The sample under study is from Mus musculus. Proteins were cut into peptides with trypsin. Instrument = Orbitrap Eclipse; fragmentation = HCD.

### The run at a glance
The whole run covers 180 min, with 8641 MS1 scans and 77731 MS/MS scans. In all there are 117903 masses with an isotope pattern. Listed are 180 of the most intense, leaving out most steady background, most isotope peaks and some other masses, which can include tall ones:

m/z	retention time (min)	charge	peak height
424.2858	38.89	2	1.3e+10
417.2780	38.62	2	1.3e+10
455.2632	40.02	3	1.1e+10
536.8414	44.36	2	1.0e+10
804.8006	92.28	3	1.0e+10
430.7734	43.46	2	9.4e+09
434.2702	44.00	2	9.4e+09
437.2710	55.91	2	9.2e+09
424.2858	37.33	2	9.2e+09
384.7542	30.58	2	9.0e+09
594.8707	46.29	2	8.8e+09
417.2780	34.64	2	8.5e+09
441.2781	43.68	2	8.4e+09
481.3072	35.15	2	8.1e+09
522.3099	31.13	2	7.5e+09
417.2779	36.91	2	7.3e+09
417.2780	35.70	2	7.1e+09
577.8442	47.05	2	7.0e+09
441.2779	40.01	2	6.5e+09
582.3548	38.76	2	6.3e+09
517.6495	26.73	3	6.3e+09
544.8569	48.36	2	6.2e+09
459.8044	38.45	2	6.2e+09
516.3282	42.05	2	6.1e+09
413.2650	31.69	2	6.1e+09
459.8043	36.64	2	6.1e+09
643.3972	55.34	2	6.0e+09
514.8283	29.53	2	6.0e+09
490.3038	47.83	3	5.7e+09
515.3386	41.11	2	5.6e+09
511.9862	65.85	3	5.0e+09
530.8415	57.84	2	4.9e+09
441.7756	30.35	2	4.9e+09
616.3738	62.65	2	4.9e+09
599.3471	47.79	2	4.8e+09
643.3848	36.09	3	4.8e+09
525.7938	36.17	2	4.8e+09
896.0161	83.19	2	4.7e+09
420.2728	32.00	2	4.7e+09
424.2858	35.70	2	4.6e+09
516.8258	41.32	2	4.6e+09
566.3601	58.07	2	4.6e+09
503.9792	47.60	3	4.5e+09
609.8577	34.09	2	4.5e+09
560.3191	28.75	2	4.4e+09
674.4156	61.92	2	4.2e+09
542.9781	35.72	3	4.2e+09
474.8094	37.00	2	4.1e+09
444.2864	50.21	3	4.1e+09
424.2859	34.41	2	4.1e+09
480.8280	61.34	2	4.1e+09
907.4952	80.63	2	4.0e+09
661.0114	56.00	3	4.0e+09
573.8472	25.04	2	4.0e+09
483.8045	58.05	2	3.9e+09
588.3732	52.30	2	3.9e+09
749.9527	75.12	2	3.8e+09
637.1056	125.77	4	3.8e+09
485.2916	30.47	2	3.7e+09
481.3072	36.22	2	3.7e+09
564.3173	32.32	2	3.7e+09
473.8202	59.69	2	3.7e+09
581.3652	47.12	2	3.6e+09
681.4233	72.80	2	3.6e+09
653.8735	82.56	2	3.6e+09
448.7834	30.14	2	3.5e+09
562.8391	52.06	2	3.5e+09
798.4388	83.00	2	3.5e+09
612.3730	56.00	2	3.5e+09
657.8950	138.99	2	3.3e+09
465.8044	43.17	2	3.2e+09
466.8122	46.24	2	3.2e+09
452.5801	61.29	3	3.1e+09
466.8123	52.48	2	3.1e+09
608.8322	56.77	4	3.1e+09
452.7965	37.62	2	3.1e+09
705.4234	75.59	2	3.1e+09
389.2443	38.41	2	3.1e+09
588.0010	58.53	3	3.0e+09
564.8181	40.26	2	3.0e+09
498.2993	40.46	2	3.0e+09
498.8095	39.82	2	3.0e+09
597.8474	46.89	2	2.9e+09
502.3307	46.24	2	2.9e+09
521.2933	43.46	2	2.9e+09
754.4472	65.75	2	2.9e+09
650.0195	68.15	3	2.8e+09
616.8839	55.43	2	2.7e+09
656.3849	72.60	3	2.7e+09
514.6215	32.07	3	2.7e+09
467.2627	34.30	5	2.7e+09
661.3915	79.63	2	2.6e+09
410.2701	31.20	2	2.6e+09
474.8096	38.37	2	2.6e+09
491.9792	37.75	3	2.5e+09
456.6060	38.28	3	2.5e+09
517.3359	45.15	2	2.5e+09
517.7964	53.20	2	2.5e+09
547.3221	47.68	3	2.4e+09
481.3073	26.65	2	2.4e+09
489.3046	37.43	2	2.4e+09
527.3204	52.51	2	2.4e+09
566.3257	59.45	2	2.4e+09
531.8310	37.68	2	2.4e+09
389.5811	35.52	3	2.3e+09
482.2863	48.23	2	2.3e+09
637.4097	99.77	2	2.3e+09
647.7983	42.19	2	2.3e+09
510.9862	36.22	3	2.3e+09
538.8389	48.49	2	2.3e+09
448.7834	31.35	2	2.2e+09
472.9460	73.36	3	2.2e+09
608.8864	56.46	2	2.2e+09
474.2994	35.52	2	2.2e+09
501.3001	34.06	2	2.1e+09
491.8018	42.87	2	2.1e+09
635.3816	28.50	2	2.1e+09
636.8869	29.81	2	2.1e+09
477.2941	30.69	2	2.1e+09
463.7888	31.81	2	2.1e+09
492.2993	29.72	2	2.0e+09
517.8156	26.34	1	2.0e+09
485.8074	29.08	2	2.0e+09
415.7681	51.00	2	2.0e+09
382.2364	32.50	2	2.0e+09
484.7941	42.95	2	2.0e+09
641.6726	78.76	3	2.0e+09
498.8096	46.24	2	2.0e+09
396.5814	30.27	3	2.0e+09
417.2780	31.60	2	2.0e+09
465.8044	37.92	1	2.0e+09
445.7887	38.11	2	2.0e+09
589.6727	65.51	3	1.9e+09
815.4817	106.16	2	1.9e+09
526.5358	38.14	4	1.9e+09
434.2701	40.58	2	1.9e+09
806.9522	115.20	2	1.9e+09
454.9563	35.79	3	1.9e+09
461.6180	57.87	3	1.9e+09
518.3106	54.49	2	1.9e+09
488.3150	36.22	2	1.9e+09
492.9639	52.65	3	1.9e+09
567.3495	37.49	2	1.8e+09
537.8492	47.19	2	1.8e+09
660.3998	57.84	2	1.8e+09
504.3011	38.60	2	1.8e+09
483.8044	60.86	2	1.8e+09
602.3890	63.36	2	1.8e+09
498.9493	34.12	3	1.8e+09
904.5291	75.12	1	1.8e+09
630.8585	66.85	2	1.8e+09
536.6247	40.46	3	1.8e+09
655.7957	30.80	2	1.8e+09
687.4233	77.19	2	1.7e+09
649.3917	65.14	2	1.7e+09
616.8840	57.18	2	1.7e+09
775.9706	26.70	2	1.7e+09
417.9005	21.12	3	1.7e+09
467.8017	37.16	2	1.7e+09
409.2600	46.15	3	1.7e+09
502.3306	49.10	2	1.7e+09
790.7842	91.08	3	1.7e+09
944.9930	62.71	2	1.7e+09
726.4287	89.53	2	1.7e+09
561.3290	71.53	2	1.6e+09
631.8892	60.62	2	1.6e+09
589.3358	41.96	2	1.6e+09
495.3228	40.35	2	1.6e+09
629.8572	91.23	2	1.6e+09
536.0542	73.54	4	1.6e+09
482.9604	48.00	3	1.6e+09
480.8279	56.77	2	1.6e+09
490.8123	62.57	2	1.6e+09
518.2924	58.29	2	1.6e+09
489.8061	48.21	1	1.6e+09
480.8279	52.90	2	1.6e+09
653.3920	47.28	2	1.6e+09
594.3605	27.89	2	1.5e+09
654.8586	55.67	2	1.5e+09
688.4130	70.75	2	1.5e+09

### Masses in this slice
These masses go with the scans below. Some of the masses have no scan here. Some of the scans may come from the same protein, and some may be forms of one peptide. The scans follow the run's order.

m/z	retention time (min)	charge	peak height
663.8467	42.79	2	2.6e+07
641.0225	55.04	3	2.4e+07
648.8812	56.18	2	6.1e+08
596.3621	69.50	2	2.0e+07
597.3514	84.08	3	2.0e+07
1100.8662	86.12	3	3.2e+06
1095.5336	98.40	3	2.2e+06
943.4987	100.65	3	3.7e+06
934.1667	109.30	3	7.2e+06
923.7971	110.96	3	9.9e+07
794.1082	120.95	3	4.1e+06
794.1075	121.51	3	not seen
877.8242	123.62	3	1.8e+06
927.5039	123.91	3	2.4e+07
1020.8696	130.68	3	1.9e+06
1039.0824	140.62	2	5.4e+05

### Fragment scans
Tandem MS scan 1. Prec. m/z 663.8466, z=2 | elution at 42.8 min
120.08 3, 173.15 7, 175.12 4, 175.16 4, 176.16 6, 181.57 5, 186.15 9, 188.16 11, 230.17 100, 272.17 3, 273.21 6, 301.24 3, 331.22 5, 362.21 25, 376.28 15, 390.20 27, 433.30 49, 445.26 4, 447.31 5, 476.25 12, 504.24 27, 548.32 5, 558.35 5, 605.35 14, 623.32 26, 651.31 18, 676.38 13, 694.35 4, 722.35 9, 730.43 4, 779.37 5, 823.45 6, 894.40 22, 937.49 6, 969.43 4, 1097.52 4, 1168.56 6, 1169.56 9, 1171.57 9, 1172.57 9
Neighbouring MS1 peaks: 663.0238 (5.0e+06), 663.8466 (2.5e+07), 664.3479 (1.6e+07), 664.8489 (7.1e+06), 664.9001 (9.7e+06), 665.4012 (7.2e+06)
Candidate peptides:
- (+229.16)-C(+57.02)NFAGDGK(+229.16) | firm, 99%
Source protein: Arpin (Arpin, Q9D0A3)
Assigned peaks:
- 230.17: cleaved tag
- 433.30: y2
- 390.20: b1
- 504.24: b2
- 623.32: a3
- 362.21: a1
- 894.40: b6
- 651.31: b3
- 376.28: y1
- 605.35: y4
- 676.38: y5
- 476.25: a2
- 722.35: b4
- 823.45: y6
- 937.49: y7
- 548.32: y3
- 779.37: b5
- 694.35: a4
- 120.08: imm F

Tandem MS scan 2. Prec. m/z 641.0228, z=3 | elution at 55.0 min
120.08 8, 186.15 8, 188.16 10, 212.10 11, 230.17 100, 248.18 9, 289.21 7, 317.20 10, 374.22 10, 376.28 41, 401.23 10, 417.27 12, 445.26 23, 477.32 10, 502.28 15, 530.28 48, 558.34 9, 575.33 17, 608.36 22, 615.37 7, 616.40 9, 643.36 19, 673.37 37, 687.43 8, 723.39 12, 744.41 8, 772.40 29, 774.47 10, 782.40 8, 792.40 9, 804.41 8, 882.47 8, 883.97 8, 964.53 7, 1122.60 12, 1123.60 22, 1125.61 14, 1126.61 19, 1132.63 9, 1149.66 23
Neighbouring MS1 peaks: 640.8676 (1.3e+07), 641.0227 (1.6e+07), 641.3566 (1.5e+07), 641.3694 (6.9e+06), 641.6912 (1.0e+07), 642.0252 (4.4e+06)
Candidate peptides:
- (+229.16)-GNEIEPNFSATRK(+229.16) | good, 90%
Source protein: Arpin (Arpin, Q9D0A3)
Assigned peaks:
- 230.17: cleaved tag
- 530.28: b3
- 376.28: y1
- 772.40: b5
- 1149.66: y8
- 643.36: b4
- 575.33: y8^2+
- 502.28: a3
- 774.47: y5-NH3
- 401.23: b2
- 1132.63: y8-NH3
- 616.40: y3-NH3
- 744.41: a5
- 120.08: imm F
- 687.43: y4-NH3
- 615.37: a4

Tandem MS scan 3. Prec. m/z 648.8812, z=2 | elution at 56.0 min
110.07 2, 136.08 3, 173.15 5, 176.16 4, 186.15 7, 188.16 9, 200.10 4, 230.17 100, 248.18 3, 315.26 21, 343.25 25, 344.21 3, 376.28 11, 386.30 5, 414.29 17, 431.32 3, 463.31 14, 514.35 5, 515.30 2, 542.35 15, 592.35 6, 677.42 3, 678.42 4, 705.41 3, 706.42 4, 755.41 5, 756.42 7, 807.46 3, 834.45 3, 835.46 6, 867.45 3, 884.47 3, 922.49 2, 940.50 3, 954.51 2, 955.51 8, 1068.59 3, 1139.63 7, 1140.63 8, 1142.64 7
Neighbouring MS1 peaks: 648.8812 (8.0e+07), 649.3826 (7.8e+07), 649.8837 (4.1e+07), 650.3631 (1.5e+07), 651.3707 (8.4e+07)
Candidate peptides:
- (+229.16)-LAQYESK(+229.16) | firm, 99%
Source protein: Elongation factor 1-beta (Eef1b, O70251)
Assigned peaks:
- 230.17: cleaved tag
- 343.25: b1
- 315.26: a1
- 414.29: b2
- 542.35: b3
- 463.31: y2
- 376.28: y1
- 592.35: y3
- 755.41: y4
- 514.35: a3
- 386.30: a2
- 677.42: a4
- 705.41: b4
- 136.08: imm Y
- 834.45: b5
- 954.51: y6

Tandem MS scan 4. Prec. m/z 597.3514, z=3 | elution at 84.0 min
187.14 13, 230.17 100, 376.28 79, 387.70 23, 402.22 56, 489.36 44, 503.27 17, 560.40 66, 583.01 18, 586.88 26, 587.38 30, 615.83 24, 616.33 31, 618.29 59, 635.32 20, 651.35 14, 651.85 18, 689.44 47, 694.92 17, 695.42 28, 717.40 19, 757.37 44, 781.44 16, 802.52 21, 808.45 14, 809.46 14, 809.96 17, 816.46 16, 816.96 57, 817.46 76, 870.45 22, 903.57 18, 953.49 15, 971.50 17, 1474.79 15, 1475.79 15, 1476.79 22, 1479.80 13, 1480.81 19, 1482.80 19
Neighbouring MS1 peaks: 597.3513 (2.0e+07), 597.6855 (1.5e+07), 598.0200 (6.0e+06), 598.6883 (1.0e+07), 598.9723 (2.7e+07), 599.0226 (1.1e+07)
Candidate peptides:
- (+229.16)-GDTDRLTLEALK(+229.16) | firm, 99%
Source protein: Arpin (Arpin, Q9D0A3)
Assigned peaks:
- 230.17: cleaved tag
- 376.28: y1
- 560.40: y3
- 618.29: b4
- 402.22: b2
- 689.44: y4
- 489.36: y2
- 757.37: b5-NH3
- 616.33: b9^2+ M+1
- 587.38: y8^2+ M+1
- 695.42: y10^2+ M+1
- 586.88: y8^2+
- 615.83: b9^2+
- 387.70: b5^2+
- 870.45: b6-NH3
- 802.52: y5
- 651.85: b10^2+ M+1
- 903.57: y6
- 694.92: y10^2+
- 503.27: b3
- 971.50: b7-NH3
- 651.35: b10^2+

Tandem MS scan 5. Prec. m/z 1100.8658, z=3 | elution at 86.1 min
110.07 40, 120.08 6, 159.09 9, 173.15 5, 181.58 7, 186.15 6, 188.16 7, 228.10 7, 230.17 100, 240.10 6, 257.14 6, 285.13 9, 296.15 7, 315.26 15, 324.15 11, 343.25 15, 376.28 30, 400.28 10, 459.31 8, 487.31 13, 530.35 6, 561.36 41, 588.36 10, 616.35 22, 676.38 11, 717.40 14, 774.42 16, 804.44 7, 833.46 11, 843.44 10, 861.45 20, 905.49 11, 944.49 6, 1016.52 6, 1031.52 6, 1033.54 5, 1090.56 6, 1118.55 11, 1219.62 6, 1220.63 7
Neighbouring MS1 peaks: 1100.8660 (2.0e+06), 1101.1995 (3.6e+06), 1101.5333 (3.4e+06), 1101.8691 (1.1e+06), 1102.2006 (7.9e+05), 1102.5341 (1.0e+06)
Candidate peptides:
- (+229.16)-LGSETGSM(+15.99)SSISSAEQFHWQTQDGQK(+229.16) | firm, 99%
Source protein: Catenin delta 2 (Ctnnd2, E9QKH8)
Assigned peaks:
- 230.17: cleaved tag
- 561.36: y3
- 110.07: imm H
- 376.28: y1
- 616.35: b4
- 861.45: b7
- 774.42: b6
- 343.25: b1
- 315.26: a1
- 717.40: b5
- 487.31: b3
- 905.49: y6
- 1118.55: b10-CH4SO
- 833.46: a7
- 324.15: internal HW
- 676.38: y4
- 588.36: a4
- 843.44: b7-H2O
- 400.28: b2
- 285.13: internal FH
- 159.09: imm W
- 459.31: a3
- 296.15: internal HW-CO
- 804.44: y5
- 1220.63: y8 M+1
- 1031.52: b9-CH4SO
- 1016.52: y7-NH3
- 1219.62: y8
- 944.49: b8-CH4SO
- 257.14: internal FH-CO
- 120.08: imm F
- 1033.54: y7

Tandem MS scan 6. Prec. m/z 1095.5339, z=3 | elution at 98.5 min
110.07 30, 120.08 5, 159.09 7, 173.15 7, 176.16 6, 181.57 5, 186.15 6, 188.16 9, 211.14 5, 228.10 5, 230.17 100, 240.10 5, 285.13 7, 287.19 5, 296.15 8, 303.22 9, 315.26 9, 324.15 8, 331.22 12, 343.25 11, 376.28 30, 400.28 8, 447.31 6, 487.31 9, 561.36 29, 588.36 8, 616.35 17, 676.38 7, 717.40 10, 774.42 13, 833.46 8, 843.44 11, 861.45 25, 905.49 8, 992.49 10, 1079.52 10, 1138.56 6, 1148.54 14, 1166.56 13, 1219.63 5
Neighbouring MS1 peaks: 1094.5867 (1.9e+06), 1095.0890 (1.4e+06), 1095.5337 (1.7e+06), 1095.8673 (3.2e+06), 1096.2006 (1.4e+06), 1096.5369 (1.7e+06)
Relative to scan 5, this peptide measures about 16.00 Da lighter. Recurring here: that scan's b5, b6, b7, y1, y3, y4, y6 and y8.
Candidate peptides:
- (+229.16)-LGSETGSMSSISSAEQFHWQTQDGQK(+229.16) | firm, 99%
Source protein: Catenin delta 2 (Ctnnd2, E9QKH8)
Assigned peaks:
- 230.17: cleaved tag
- 376.28: y1
- 110.07: imm H
- 561.36: y3
- 861.45: b7
- 616.35: b4
- 1148.54: b10-H2O
- 1166.56: b10
- 774.42: b6
- 843.44: b7-H2O
- 343.25: b1
- 1079.52: b9
- 992.49: b8
- 717.40: b5
- 487.31: b3
- 315.26: a1
- 588.36: a4
- 833.46: a7
- 905.49: y6
- 400.28: b2
- 324.15: internal HW
- 296.15: internal HW-CO
- 285.13: internal FH
- 676.38: y4
- 159.09: imm W
- 1138.56: a10
- 1219.63: y8
- 120.08: imm F

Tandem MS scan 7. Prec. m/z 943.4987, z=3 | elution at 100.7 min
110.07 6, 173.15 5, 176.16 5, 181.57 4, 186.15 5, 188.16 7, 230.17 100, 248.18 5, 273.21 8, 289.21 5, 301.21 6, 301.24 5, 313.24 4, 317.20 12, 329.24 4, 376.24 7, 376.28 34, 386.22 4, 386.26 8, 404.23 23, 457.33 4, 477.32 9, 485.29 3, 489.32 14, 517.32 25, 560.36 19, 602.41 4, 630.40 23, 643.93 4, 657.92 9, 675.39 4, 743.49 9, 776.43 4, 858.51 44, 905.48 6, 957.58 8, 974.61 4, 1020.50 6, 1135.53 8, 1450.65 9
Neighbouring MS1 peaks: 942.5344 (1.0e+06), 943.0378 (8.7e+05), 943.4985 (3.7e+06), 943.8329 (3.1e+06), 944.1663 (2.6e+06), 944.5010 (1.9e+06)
Candidate peptides:
- (+229.16)-SSILLDVK(+229.16)PW(+31.99)DDETDM(+15.99)TK(+229.16) | fair, 75%
- another sequence or form | speculative, 25%
Source protein: Elongation factor 1-beta (Eef1b, O70251), if the peptide is right
Assigned peaks:
- 230.17: cleaved tag
- 858.51: b6
- 376.28: y1
- 517.32: b3
- 404.23: b2
- 630.40: b4
- 560.36: y3-CH4SO
- 489.32: a3
- 317.20: b1
- 743.49: b5
- 477.32: y2
- 1450.65: y10-CH4SO
- 657.92: b8^2+
- 1135.53: y8-CH4SO
- 957.58: b7
- 376.24: a2
- 905.48: y6-CH4SO
- 1020.50: y7-CH4SO
- 289.21: a1
- 675.39: y4-CH4SO
- 776.43: y5-CH4SO
- 457.33: internal VK(+229.16)
- 386.22: b2-H2O
- 602.41: a4

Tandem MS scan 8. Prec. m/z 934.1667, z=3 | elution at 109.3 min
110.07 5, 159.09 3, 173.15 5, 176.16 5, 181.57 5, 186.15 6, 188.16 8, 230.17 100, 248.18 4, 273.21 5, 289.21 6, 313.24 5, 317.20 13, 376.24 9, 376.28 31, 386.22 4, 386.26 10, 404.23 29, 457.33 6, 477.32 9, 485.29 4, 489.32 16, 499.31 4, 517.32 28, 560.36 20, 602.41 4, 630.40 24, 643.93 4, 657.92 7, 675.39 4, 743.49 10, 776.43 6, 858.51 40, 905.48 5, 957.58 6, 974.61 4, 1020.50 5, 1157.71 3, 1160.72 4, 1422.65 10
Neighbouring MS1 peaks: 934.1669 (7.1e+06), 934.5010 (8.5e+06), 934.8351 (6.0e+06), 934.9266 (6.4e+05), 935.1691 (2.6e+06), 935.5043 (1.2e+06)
Candidate peptides:
- (+229.16)-SSILLDVK(+229.16)PW(+3.99)DDETDM(+15.99)TK(+229.16) | fair, 80%
- another sequence or form | speculative, 20%
Source protein: Elongation factor 1-beta (Eef1b, O70251), if the peptide is right
Assigned peaks:
- 230.17: cleaved tag
- 858.51: b6
- 376.28: y1
- 404.23: b2
- 517.32: b3
- 630.40: b4
- 560.36: y3-CH4SO
- 489.32: a3
- 317.20: b1
- 743.49: b5
- 1422.65: y10-CH4SO
- 376.24: a2
- 477.32: y2
- 657.92: b8^2+
- 289.21: a1
- 957.58: b7
- 776.43: y5-CH4SO
- 457.33: internal VK(+229.16)
- 1020.50: y13-H2O^2+
- 905.48: y6-CH4SO
- 675.39: y4-CH4SO
- 499.31: b3-H2O
- 386.22: b2-H2O
- 602.41: a4
- 159.09: imm W

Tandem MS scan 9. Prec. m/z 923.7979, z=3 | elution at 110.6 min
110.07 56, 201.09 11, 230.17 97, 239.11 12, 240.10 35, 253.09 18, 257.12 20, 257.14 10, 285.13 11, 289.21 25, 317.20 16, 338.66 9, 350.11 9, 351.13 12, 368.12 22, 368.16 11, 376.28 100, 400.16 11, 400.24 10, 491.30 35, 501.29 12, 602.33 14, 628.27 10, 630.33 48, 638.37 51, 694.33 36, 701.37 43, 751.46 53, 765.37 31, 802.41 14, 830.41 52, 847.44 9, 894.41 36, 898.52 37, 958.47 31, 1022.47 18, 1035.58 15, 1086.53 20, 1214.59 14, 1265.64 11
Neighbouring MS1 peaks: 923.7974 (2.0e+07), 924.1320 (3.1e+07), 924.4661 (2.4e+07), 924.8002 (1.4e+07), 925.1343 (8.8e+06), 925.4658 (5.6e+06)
Candidate peptides:
- (+229.16)-SAGGSAGPGGATGGGIGGGDEPGSPAQGK(+229.16) | tentative, 50%
- another sequence or form | tentative, 50%
Source protein: Twist-related protein 1 (Twist1, P26687), if the peptide is right
Assigned peaks:
- 376.28: y1
- 230.17: cleaved tag
- 289.21: a1
- 317.20: b1
- 1214.59: b14

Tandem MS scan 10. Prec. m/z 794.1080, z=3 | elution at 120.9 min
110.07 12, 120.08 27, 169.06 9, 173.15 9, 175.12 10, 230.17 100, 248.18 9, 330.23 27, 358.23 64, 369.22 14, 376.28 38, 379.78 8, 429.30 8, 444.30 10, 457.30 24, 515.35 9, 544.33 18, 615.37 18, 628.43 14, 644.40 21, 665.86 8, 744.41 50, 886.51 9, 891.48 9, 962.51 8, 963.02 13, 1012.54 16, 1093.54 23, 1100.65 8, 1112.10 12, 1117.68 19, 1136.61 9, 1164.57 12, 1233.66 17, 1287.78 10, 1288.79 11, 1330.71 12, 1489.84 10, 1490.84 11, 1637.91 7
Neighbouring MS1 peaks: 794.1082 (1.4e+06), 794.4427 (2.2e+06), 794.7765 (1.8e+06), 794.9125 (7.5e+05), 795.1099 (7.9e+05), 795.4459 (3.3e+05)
Candidate peptides:
- (+229.16)-QVSAEFSDAVTEEILRK(+229.16) | firm, 99%
Source protein: Prolyl 3-hydroxylase OGFOD1 (Ogfod1, Q3U0K8)
Assigned peaks:
- 230.17: cleaved tag
- 358.23: b1
- 744.41: b5
- 376.28: y1
- 120.08: imm F
- 330.23: a1
- 457.30: b2
- 1093.54: b8
- 644.40: y9^2+
- 1117.68: y7
- 544.33: b3
- 615.37: b4
- 628.43: y3-NH3
- 963.02: y15^2+ M+1
- 1164.57: b9
- 1288.79: y9 M+1
- 1490.84: y11 M+1
- 1489.84: y11
- 1287.78: y9
- 444.30: y5^2+
- 891.48: b6
- 515.35: y2-NH3
- 1100.65: y7-NH3
- 379.78: y4^2+
- 962.51: y15^2+
- 429.30: a2

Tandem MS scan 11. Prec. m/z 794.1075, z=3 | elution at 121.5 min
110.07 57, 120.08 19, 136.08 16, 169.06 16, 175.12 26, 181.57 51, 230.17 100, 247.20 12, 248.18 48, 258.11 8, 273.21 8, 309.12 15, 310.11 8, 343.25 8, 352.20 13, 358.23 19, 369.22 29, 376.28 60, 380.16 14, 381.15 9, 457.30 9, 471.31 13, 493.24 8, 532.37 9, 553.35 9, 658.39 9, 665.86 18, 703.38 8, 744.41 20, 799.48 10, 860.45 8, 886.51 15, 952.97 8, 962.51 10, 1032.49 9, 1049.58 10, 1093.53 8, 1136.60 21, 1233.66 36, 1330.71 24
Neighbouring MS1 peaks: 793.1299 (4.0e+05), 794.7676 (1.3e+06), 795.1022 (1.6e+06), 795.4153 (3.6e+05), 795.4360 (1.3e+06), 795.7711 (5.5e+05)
Same precursor as scan 10. The peaks in common include that scan's b1, b2, b5, b8, y1 and y15^2+.
Candidate peptides:
- (+229.16)-QVSAEFSDAVTEEILRK(+229.16) | good, 90%
Source protein: Prolyl 3-hydroxylase OGFOD1 (Ogfod1, Q3U0K8)
Assigned peaks:
- 230.17: cleaved tag
- 376.28: y1
- 744.41: b5
- 120.08: imm F
- 358.23: b1
- 962.51: y15^2+
- 457.30: b2
- 1093.53: b8

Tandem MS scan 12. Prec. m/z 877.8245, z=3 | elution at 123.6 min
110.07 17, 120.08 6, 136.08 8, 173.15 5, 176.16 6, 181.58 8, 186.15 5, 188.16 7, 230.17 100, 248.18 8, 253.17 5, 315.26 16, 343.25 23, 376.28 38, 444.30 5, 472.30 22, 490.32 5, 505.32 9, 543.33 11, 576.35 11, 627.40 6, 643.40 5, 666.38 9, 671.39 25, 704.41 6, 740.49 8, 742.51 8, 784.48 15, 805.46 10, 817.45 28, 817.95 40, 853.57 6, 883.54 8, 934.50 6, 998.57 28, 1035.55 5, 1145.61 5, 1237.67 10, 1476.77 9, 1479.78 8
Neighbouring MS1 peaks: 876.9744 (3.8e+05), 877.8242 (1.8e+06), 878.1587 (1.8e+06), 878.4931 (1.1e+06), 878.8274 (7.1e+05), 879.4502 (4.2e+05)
Candidate peptides:
- (+229.16)-LEAQLVDLRSELTETQAEK(+229.16) | firm, 99%
Source protein: Golgi-associated PDZ and coiled-coil motif-containing protein (Gopc, Q8BH60)
Assigned peaks:
- 230.17: cleaved tag
- 817.95: y12^2+ M+1
- 376.28: y1
- 998.57: b7
- 817.45: y12^2+
- 671.39: b4
- 343.25: b1
- 472.30: b2
- 315.26: a1
- 784.48: b5
- 543.33: b3
- 576.35: y3
- 805.46: y5
- 505.32: y2
- 883.54: b6
- 704.41: y4
- 934.50: y6
- 444.30: a2
- 1035.55: y7
- 643.40: a4
- 253.17: y2^2+

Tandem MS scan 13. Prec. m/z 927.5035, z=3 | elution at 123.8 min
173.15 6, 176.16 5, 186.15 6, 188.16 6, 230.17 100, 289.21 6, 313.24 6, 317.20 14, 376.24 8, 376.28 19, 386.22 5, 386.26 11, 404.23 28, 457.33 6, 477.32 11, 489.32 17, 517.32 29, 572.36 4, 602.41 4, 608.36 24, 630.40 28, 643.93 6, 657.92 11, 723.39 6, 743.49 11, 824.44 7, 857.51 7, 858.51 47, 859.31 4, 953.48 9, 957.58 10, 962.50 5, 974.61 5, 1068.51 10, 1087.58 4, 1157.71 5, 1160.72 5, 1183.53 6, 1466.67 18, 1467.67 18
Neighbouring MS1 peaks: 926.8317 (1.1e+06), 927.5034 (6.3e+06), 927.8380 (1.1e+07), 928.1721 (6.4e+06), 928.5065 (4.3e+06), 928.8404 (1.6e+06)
Candidate peptides:
- (+229.16)-SSILLDVK(+229.16)PWDDETDMTK(+229.16) | firm, 99%
Source protein: Elongation factor 1-beta (Eef1b, O70251)
Assigned peaks:
- 230.17: cleaved tag
- 858.51: b6
- 517.32: b3
- 404.23: b2
- 630.40: b4
- 608.36: y3
- 376.28: y1
- 1467.67: y10 M+1
- 1466.67: y10
- 489.32: a3
- 317.20: b1
- 477.32: y2
- 743.49: b5
- 657.92: b8^2+
- 1068.51: y7
- 957.58: b7
- 953.48: y6
- 376.24: a2
- 824.44: y5
- 289.21: a1
- 1183.53: y8
- 457.33: internal VK(+229.16)
- 723.39: y4
- 386.22: b2-H2O
- 572.36: internal DVK(+229.16)
- 602.41: a4

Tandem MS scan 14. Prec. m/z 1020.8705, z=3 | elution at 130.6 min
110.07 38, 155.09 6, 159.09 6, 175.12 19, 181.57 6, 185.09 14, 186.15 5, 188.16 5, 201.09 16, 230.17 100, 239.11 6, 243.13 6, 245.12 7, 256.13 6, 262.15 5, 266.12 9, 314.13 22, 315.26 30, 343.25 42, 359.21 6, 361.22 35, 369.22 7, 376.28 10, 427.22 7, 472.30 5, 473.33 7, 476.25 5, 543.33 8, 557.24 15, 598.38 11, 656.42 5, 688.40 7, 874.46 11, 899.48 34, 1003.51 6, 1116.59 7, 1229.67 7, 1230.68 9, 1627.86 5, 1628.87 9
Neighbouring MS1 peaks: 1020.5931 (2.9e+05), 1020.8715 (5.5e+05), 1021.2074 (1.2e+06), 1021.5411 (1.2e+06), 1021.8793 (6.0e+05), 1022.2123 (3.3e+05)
Candidate peptides:
- (+229.16)-LPGTWDPATHQGGNGILLEGELVDVSR | firm, 99%
Source protein: Arpin (Arpin, Q9D0A3)
Assigned peaks:
- 230.17: cleaved tag
- 343.25: b1
- 110.07: imm H
- 361.22: y3
- 899.48: b6
- 315.26: a1
- 175.12: y1
- 557.24: internal PGTWD
- 874.46: y8
- 598.38: b4
- 1628.87: y16 M+1
- 266.12: internal HQ
- 1230.68: y11 M+1
- 1116.59: y10
- 688.40: y6
- 1229.67: y11
- 245.12: y2-NH3
- 243.13: internal LE
- 159.09: imm W
- 239.11: internal TH
- 256.13: internal PGT
- 1003.51: y9
- 476.25: y4
- 1627.86: y16
- 262.15: y2

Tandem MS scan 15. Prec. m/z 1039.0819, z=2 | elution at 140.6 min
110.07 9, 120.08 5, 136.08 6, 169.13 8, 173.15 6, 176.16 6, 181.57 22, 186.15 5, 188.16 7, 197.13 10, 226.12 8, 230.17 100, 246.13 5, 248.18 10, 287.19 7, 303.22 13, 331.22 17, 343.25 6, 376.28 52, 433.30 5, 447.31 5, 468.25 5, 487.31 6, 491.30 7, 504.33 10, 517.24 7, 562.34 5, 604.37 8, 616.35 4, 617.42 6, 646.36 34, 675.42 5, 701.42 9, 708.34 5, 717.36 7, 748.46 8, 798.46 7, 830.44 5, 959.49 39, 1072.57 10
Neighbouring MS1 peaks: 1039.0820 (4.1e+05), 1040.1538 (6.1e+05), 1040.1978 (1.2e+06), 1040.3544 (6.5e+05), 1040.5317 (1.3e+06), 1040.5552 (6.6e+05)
Candidate peptides:
- (+229.16)-TPAGLQ(+0.98)VLNDYLADK(+229.16) | fair, 80%
- another sequence or form | speculative, 20%
Source protein: Elongation factor 1-beta (Eef1b, O70251), if the peptide is right
Assigned peaks:
- 230.17: cleaved tag
- 376.28: y1
- 331.22: b1
- 303.22: a1
- 226.12: internal PAG
- 798.46: b6
- 491.30: y2
- 136.08: imm Y
- 675.42: y4
- 562.34: y3
- 468.25: internal PAGLQ(+0.98)

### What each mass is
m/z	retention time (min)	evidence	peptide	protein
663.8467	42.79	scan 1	(+229.16)-C(+57.02)NFAGDGK(+229.16)	Arpin
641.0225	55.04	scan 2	(+229.16)-GNEIEPNFSATRK(+229.16)	Arpin
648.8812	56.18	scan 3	(+229.16)-LAQYESK(+229.16)	Eef1b
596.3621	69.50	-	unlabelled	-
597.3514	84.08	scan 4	(+229.16)-GDTDRLTLEALK(+229.16)	Arpin
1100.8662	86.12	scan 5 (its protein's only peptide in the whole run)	(+229.16)-LGSETGSM(+15.99)SSISSAEQFHWQTQDGQK(+229.16)	Ctnnd2 (rests on one peptide)
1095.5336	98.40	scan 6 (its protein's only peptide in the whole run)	(+229.16)-LGSETGSMSSISSAEQFHWQTQDGQK(+229.16)	Ctnnd2 (rests on one peptide)
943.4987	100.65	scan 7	(+229.16)-SSILLDVK(+229.16)PW(+31.99)DDETDM(+15.99)TK(+229.16) (uncertain)	Eef1b, if the peptide is right
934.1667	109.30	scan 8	(+229.16)-SSILLDVK(+229.16)PW(+3.99)DDETDM(+15.99)TK(+229.16) (uncertain)	Eef1b, if the peptide is right
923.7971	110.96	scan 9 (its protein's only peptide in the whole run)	(+229.16)-SAGGSAGPGGATGGGIGGGDEPGSPAQGK(+229.16) (only a guess)	Twist1, if the peptide is right (rests on one peptide)
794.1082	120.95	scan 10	(+229.16)-QVSAEFSDAVTEEILRK(+229.16)	Ogfod1
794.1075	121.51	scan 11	(+229.16)-QVSAEFSDAVTEEILRK(+229.16)	Ogfod1
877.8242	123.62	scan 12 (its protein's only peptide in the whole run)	(+229.16)-LEAQLVDLRSELTETQAEK(+229.16)	Gopc (rests on one peptide)
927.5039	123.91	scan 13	(+229.16)-SSILLDVK(+229.16)PWDDETDMTK(+229.16)	Eef1b
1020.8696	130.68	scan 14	(+229.16)-LPGTWDPATHQGGNGILLEGELVDVSR	Arpin
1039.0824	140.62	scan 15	(+229.16)-TPAGLQ(+0.98)VLNDYLADK(+229.16) (uncertain)	Eef1b, if the peptide is right

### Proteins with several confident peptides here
- Scans 1, 2, 4 and 14: 4 peptides of Arpin (Arpin, Q9D0A3). These scans cover residues 20-46, 78-90, 106-117 and 183-190 of its 226 residues.
- Scans 3 and 13: 2 peptides of Elongation factor 1-beta (Eef1b, O70251). These scans cover residues 123-129 and 140-157 of its 225 residues. Scans 7, 8 and 15 may belong here too.